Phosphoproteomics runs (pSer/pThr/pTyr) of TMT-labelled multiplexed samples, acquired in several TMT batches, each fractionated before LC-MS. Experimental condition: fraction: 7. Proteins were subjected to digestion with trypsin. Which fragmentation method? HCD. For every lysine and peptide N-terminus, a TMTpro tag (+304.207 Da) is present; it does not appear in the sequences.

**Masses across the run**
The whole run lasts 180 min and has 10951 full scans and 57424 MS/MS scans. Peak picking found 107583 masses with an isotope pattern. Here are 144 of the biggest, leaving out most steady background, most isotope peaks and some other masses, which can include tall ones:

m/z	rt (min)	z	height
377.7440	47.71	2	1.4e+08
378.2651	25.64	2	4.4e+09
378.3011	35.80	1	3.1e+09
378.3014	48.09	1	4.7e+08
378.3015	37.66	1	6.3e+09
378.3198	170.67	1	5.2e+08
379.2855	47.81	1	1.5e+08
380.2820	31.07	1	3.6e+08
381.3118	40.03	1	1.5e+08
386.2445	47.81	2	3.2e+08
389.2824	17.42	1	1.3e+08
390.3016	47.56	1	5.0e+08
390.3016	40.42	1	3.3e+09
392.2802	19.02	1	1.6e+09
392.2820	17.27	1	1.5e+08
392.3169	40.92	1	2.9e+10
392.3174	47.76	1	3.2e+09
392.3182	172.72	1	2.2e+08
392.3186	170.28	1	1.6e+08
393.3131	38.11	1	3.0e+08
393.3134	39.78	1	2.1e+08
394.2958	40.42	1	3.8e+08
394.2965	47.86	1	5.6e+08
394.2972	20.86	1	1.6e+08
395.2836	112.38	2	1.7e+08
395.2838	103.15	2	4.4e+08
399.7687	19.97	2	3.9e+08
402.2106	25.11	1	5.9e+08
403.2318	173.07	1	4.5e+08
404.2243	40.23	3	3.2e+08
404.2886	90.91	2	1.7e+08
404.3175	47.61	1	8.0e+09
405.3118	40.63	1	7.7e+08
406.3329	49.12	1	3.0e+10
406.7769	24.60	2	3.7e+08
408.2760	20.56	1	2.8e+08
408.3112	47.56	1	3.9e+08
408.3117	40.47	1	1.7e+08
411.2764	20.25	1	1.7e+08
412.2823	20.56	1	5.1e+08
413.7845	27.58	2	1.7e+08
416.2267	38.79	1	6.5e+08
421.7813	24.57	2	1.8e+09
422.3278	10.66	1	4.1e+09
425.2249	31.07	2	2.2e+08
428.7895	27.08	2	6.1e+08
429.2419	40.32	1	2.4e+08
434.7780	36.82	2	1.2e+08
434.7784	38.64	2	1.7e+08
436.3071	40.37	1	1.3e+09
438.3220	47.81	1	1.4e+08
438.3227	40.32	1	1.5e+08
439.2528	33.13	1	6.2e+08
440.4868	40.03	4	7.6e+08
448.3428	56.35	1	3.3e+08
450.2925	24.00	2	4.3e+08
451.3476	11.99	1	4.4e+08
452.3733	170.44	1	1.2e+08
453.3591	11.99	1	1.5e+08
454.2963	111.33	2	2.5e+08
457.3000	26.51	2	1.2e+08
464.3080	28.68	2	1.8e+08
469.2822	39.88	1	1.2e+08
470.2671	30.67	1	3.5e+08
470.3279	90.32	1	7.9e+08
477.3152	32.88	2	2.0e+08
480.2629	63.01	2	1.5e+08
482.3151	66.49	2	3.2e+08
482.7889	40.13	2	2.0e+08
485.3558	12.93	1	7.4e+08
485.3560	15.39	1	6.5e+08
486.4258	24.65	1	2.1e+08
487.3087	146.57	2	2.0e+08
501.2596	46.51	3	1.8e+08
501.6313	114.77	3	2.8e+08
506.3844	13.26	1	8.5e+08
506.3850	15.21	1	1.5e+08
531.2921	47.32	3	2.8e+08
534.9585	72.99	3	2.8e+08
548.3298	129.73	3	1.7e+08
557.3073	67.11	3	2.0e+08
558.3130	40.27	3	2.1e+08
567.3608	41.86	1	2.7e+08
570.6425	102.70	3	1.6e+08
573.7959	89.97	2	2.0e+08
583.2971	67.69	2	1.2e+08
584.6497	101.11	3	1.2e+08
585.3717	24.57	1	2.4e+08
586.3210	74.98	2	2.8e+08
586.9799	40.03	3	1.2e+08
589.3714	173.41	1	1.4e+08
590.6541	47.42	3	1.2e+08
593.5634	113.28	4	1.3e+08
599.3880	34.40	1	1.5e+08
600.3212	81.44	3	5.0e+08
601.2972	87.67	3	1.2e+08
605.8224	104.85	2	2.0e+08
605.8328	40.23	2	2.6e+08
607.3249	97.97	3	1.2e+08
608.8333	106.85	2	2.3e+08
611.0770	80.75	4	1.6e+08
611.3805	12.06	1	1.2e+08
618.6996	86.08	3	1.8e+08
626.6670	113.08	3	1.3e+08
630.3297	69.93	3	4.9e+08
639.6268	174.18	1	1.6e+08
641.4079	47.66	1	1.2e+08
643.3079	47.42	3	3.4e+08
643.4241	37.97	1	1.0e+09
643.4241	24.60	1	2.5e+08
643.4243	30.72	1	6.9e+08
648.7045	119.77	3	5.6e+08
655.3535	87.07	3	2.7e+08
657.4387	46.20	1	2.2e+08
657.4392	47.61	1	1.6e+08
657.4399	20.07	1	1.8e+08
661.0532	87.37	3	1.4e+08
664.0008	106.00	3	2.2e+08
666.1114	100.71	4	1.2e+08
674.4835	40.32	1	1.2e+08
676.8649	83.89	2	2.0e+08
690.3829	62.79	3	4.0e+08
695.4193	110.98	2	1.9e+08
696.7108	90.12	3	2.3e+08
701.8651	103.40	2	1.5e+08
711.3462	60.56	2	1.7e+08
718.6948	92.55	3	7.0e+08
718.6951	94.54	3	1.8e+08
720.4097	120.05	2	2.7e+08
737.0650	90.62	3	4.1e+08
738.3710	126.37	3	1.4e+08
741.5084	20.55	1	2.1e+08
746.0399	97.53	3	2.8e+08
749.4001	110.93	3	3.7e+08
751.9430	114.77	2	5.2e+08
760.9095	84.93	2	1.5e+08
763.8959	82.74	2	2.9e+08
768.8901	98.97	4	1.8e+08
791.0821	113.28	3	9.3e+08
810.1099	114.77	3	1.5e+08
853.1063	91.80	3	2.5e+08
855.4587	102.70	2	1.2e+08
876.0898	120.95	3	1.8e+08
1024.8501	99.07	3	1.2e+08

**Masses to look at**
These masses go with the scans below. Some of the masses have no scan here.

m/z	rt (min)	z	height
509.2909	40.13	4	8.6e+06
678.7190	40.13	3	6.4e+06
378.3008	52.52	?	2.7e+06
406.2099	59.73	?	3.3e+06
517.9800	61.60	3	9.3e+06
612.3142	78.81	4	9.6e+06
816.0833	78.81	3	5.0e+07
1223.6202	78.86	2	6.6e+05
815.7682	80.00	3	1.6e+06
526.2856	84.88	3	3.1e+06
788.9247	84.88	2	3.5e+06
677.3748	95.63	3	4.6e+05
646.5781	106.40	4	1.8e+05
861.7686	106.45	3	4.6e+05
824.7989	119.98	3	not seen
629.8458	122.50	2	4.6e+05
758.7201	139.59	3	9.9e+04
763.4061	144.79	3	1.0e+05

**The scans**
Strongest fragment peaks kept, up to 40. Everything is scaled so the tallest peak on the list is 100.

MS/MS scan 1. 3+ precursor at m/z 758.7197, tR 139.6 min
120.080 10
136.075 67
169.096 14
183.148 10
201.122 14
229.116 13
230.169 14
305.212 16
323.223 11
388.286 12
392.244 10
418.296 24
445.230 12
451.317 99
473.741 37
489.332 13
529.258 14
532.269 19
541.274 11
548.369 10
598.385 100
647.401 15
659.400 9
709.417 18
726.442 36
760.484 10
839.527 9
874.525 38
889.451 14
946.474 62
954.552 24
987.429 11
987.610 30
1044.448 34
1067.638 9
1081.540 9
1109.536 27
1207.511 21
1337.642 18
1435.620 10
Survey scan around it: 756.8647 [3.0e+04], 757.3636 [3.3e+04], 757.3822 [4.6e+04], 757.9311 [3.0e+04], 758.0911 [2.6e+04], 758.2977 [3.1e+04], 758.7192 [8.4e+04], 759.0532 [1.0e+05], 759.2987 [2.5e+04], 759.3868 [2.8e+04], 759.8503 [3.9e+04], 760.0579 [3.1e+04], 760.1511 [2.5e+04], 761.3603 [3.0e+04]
Peak labels: 598.385 is y2, 451.317 is y1, 136.075 is Y immonium, 946.474 is b7-98, 726.442 is y3, 1044.448 is b7, 1109.536 is b8-98, 418.296 is b1, 954.552 is y5, 1207.511 is b8, 709.417 is y3-17, 1337.642 is b10-98, 305.212 is tag ion, 201.122 is int ID-28, 889.451 is b6-98, 229.116 is int ID, 489.332 is b2, 987.429 is b6, 120.080 is F immonium, 1435.620 is b10, 1067.638 is y6, 839.527 is y4, 659.400 is b4-98
Top hit: LAS(ph)TDDGYIDLQFK (prob. 0.55); or LAST(ph)DDGYIDLQFK (prob. 0.45)
Positional isomers that this scan does not fully resolve.

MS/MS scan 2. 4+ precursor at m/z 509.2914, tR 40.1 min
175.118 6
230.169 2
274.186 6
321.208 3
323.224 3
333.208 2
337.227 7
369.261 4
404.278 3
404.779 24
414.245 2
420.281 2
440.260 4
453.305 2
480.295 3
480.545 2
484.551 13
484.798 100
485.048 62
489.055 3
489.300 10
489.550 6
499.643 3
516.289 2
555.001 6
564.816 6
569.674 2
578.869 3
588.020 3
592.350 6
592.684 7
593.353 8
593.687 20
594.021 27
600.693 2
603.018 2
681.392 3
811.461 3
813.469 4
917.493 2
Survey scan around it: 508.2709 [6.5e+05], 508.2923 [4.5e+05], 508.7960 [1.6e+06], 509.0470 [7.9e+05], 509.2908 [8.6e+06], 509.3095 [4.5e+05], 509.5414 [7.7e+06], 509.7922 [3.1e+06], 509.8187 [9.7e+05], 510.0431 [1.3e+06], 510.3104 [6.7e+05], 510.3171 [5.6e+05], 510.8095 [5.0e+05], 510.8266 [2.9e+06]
Peak labels: 484.798 is parent-98(4+), 485.048 is parent-98(4+) isotope, 404.779 is b2(2+), 274.186 is y2, 175.118 is y1, 564.816 is y11-98(2+), 440.260 is y4-98, 369.261 is b1(2+), 578.869 is b6(2+), 499.643 is b9(3+), 516.289 is y10-98(2+), 453.305 is b3(2+)
Top hit: KAPPPGPSRPS(ph)VR (prob. 0.80); or KAPPPGPS(ph)RPSVR (prob. 0.15)
Positional isomers that this scan does not fully resolve.

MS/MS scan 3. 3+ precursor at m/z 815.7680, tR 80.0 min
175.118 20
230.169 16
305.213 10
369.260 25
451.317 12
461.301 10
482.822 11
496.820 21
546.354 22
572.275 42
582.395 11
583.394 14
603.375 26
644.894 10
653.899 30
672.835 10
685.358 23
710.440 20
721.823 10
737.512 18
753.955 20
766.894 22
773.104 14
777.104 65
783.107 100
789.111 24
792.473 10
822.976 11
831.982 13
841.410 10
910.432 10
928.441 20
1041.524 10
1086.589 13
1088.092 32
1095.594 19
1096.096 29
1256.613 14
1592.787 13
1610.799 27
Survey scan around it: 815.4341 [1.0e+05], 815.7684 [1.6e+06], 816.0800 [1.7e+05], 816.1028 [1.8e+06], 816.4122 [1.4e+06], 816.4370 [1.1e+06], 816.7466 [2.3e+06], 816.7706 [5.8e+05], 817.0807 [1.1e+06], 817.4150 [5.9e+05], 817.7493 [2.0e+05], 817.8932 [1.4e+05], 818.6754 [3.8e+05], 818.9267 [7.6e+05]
Peak labels: 783.107 is parent-98(3+), 572.275 is y5, 653.899 is b7(2+), 1610.799 is y16-98, 603.375 is b6(2+), 369.260 is b1(2+), 685.358 is y6, 546.354 is b5(2+), 496.820 is b4(2+), 928.441 is y9-98, 753.955 is b9(2+), 175.118 is y1, 710.440 is b8(2+), 737.512 is b1, 1256.613 is y12-98, 831.982 is b11-98(2+), 1041.524 is y10-98, 461.301 is b3(2+), 841.410 is y8-98, 644.894 is b7-18(2+), 305.213 is tag ion
Top hit: KPSAVNTLSSS(ph)LPQGDR (prob. 0.80); or KPSAVNTLSS(ph)SLPQGDR (prob. 0.15)
Positional isomers that this scan does not fully resolve.

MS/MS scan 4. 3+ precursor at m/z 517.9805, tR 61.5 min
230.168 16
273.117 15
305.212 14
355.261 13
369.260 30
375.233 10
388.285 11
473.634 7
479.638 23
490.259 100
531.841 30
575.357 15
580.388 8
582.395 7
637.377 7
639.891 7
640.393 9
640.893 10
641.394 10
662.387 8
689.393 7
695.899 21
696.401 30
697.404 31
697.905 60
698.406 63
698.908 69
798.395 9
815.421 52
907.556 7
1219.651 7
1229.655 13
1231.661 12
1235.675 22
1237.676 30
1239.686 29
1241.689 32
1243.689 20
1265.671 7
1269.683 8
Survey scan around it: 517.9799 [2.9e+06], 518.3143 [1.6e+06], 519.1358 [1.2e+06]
Peak labels: 490.259 is y4, 815.421 is y7, 369.260 is b1(2+), 531.841 is b4(2+), 575.357 is b5(2+), 273.117 is y2-17, 305.212 is tag ion, 798.395 is y7-17
Top hit: KPIDSLRD (prob. 0.55)

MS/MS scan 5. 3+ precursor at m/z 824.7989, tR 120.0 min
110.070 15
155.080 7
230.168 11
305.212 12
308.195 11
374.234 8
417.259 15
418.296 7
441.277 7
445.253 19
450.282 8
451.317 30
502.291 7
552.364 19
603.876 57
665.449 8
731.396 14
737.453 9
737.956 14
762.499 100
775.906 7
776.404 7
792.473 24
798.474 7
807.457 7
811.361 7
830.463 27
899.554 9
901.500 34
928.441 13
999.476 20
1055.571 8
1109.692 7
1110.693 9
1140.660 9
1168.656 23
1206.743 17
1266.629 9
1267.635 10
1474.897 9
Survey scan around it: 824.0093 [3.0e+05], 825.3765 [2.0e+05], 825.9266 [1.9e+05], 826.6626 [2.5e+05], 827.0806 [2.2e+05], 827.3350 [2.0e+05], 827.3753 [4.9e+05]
Peak labels: 762.499 is y4, 603.876 is y8(2+), 901.500 is b7-98, 451.317 is y1, 830.463 is b6-98, 1168.656 is b10-98, 999.476 is b7, 552.364 is y2, 445.253 is int PPLH, 1206.743 is y8, 110.070 is H immonium, 737.956 is y11(2+) isotope, 731.396 is b5-98, 928.441 is b6, 305.212 is tag ion, 308.195 is int LPP, 1267.635 is b10 isotope, 899.554 is y5, 1266.629 is b10, 737.453 is y11(2+), 1110.693 is y7 isotope, 1055.571 is b9-98, 665.449 is y3, 450.282 is y5(2+), 155.080 is int PG, 441.277 is y5-18(2+), 502.291 is b2-98, 811.361 is b5-18, 1109.692 is y7
Top hit: S(ph)QASAVAPGLPPLHPLTK (prob. 0.95)

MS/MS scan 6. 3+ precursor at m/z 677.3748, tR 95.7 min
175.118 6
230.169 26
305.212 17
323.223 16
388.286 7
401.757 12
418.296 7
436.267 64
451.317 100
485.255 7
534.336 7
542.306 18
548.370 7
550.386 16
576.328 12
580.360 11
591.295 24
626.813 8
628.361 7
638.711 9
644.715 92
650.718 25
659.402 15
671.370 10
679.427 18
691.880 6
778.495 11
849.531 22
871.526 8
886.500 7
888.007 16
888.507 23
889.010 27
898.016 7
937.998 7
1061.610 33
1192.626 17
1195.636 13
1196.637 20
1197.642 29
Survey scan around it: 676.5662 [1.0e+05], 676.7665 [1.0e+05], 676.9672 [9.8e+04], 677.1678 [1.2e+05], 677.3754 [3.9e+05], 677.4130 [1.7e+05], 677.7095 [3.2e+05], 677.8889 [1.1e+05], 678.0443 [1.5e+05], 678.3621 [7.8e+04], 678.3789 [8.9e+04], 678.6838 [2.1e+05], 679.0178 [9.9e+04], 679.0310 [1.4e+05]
Peak labels: 451.317 is y1, 644.715 is parent-98(3+), 436.267 is b5-98(2+), 1061.610 is y7, 591.295 is b7(2+), 849.531 is y5, 679.427 is y3, 542.306 is b7-98(2+), 305.212 is tag ion, 550.386 is y2, 401.757 is b4(2+), 778.495 is y4, 671.370 is parent-18(3+), 871.526 is b5-98, 626.813 is b8(2+), 485.255 is b5(2+), 418.296 is b1, 691.880 is b10-98(2+)
Top hit: LIRDS(ph)PDAVEVK (prob. 0.99)

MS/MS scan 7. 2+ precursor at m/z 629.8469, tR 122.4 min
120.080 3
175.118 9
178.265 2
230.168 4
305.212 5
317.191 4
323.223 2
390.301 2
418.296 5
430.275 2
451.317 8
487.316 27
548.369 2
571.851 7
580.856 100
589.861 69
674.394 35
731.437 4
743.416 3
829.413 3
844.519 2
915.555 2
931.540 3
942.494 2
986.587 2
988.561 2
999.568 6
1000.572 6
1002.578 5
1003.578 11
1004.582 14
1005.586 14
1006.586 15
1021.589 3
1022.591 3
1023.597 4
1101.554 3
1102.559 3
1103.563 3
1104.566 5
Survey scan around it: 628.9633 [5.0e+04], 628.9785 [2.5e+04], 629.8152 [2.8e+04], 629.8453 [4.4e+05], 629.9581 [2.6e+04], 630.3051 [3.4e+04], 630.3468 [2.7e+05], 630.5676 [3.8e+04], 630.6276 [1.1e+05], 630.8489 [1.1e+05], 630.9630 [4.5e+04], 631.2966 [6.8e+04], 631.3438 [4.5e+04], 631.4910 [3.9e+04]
Peak labels: 580.856 is parent-98(2+), 674.394 is y6, 487.316 is b2-98, 175.118 is y1, 305.212 is tag ion, 418.296 is b1, 317.191 is y3, 731.437 is b4-98, 743.416 is y7-98, 829.413 is b4, 120.080 is F immonium, 390.301 is a1, 844.519 is b5-98, 915.555 is b6-98, 430.275 is y4, 986.587 is b7-98, 942.494 is b5
Top hit: LS(ph)PFLAAR (prob. 0.99)

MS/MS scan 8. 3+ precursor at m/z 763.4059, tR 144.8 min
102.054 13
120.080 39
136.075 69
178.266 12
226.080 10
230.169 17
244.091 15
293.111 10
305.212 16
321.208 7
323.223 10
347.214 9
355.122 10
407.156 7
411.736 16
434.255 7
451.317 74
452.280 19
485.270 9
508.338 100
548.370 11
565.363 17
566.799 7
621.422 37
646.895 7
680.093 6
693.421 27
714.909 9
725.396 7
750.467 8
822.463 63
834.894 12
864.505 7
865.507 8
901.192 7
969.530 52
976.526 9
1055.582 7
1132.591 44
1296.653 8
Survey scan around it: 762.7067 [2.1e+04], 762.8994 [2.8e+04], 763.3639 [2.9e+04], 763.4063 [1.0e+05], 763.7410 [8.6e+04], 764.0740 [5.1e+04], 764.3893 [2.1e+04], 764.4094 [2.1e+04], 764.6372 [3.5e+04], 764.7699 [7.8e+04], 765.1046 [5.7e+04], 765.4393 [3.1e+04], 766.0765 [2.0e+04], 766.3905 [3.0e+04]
Peak labels: 508.338 is y2, 451.317 is y1, 136.075 is Y immonium, 822.463 is b4, 969.530 is b5, 1132.591 is b6, 120.080 is F immonium, 621.422 is y3, 693.421 is b3, 452.280 is b1, 565.363 is b2, 305.212 is tag ion, 244.091 is int EN, 102.054 is E immonium, 226.080 is int EN-18, 293.111 is int YE, 976.526 is y6-17, 750.467 is y4, 865.507 is y5 isotope, 864.505 is y5, 407.156 is int YEN
Top hit: FLQEFYYENELGK (prob. 0.99)

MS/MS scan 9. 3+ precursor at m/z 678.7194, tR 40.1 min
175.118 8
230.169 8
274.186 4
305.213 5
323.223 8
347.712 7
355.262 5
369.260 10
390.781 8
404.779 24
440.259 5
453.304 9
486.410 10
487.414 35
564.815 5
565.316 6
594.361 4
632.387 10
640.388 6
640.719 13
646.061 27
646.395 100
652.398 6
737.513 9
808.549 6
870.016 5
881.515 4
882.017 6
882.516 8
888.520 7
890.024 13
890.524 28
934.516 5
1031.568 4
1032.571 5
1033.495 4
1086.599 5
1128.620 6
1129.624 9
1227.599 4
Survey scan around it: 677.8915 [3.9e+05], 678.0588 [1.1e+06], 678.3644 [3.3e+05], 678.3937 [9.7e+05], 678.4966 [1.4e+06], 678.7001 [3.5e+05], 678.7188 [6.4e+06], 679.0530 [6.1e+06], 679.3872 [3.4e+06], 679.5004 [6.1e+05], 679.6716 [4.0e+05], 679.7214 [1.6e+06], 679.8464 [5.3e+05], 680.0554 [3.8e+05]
Peak labels: 646.061 is parent-98(3+), 404.779 is b2(2+), 369.260 is b1(2+), 453.304 is b3(2+), 737.513 is b1, 175.118 is y1, 808.549 is b2, 565.316 is y11-98(2+) isotope, 1128.620 is y11-98, 440.259 is y4-98, 934.516 is y9-98, 305.213 is tag ion, 1032.571 is y10-98 isotope, 564.815 is y11-98(2+), 274.186 is y2, 1031.568 is y10-98
Top hit: KAPPPGPSRPS(ph)VR (prob. 0.80); or KAPPPGPS(ph)RPSVR (prob. 0.15)
Positional isomers that this scan does not fully resolve.

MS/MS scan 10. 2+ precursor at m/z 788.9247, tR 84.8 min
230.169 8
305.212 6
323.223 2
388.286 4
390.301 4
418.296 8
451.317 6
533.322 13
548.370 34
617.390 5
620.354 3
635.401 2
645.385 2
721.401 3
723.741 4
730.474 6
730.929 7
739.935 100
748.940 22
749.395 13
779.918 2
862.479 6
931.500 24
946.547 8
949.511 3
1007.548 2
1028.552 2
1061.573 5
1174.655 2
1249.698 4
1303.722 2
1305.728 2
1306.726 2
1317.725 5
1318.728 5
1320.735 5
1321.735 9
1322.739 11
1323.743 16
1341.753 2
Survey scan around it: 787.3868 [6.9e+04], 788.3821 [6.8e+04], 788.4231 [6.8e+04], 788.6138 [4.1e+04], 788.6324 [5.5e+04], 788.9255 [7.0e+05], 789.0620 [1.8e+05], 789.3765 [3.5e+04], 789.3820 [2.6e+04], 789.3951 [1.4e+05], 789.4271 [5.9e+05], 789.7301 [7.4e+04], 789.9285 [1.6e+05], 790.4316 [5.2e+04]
Peak labels: 739.935 is parent-98(2+), 548.370 is y2, 931.500 is b6-98, 749.395 is b4, 533.322 is b2, 418.296 is b1, 946.547 is y6-98, 862.479 is b5, 305.212 is tag ion, 730.474 is y4-98, 451.317 is y1, 1061.573 is y7-98, 617.390 is y3-98, 390.301 is a1, 620.354 is b3, 721.401 is a4, 1028.552 is b7-98, 779.918 is parent-18(2+)
Top hit: IDSEIS(ph)PK (prob. 0.98)

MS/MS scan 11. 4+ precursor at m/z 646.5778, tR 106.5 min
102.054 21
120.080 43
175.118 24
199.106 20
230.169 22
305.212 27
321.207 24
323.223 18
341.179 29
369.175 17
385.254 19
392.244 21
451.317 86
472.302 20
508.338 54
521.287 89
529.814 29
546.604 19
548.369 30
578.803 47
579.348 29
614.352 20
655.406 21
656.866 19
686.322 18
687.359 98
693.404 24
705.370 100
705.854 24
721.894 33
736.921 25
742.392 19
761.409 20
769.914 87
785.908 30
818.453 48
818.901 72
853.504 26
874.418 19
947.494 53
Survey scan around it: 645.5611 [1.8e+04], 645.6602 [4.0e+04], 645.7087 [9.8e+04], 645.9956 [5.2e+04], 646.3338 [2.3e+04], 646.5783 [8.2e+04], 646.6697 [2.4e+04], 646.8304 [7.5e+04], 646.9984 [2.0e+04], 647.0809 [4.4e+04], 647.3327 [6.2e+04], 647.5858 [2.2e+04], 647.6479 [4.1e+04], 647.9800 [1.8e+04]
Peak labels: 705.370 is b4, 687.359 is b4-18, 521.287 is b2, 769.914 is y11-98(2+), 451.317 is y1, 818.901 is y11(2+), 508.338 is y2, 947.494 is b6, 818.453 is b5, 120.080 is F immonium, 305.212 is tag ion, 853.504 is y5, 705.854 is y9(2+), 655.406 is y3, 102.054 is E immonium, 392.244 is b1, 199.106 is int PT, 656.866 is y9-98(2+), 874.418 is y12-18(2+)
Top hit: SEPSLEPESFRS(ph)PTFGK (prob. 0.85); or SEPSLEPES(ph)FRSPTFGK (prob. 0.10)
Positional isomers that this scan does not fully resolve.

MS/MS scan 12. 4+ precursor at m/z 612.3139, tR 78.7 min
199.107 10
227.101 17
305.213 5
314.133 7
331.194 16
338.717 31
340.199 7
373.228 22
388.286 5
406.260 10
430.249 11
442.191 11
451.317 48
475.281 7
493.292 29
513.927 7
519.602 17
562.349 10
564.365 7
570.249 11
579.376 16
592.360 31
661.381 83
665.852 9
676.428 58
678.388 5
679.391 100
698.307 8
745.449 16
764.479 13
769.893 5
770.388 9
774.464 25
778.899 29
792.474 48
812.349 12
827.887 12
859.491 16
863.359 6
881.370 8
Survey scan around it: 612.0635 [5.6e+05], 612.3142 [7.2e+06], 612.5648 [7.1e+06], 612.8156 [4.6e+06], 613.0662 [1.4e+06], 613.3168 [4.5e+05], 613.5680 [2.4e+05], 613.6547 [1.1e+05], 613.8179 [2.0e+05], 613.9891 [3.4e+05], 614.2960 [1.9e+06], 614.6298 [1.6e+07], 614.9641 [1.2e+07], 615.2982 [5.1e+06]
Peak labels: 679.391 is b4, 661.381 is b4-18, 676.428 is y3, 451.317 is y1, 792.474 is b5, 338.717 is y3(2+), 592.360 is b3, 493.292 is b2, 778.899 is y11-98(2+), 774.464 is b5-18, 373.228 is y4-98(2+), 227.101 is int PE, 745.449 is y4-98, 859.491 is y5-98, 579.376 is y2, 764.479 is a5, 827.887 is y11(2+), 442.191 is int PESQ, 570.249 is int PESQQ, 430.249 is y5-98(2+), 562.349 is y2-17, 406.260 is b1, 199.107 is int PE-28, 665.852 is y9-98(2+), 698.307 is int PESQQQ, 314.133 is int PES, 564.365 is a3, 475.281 is b2-18, 305.213 is tag ion
Top hit: TSVSLPESQQQNS(ph)PQK (prob. 0.99)

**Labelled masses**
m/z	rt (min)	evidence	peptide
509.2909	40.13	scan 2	KAPPPGPSRPS(ph)VR (site uncertain)
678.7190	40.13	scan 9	KAPPPGPSRPS(ph)VR (site uncertain)
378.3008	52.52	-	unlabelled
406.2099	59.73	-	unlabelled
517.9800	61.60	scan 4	KPIDSLRD (uncertain)
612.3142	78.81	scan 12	TSVSLPESQQQNS(ph)PQK
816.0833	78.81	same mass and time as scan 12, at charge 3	TSVSLPESQQQNS(ph)PQK
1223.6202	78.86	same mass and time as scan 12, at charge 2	TSVSLPESQQQNS(ph)PQK
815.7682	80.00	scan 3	KPSAVNTLSSS(ph)LPQGDR (site uncertain)
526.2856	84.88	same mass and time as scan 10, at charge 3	IDSEIS(ph)PK
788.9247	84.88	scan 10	IDSEIS(ph)PK
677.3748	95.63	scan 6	LIRDS(ph)PDAVEVK
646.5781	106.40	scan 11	SEPSLEPESFRS(ph)PTFGK (site uncertain)
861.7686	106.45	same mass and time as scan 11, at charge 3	SEPSLEPESFRS(ph)PTFGK (site uncertain)
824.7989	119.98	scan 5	S(ph)QASAVAPGLPPLHPLTK
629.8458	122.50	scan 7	LS(ph)PFLAAR
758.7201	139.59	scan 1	LAS(ph)TDDGYIDLQFK (site uncertain)
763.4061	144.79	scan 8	FLQEFYYENELGK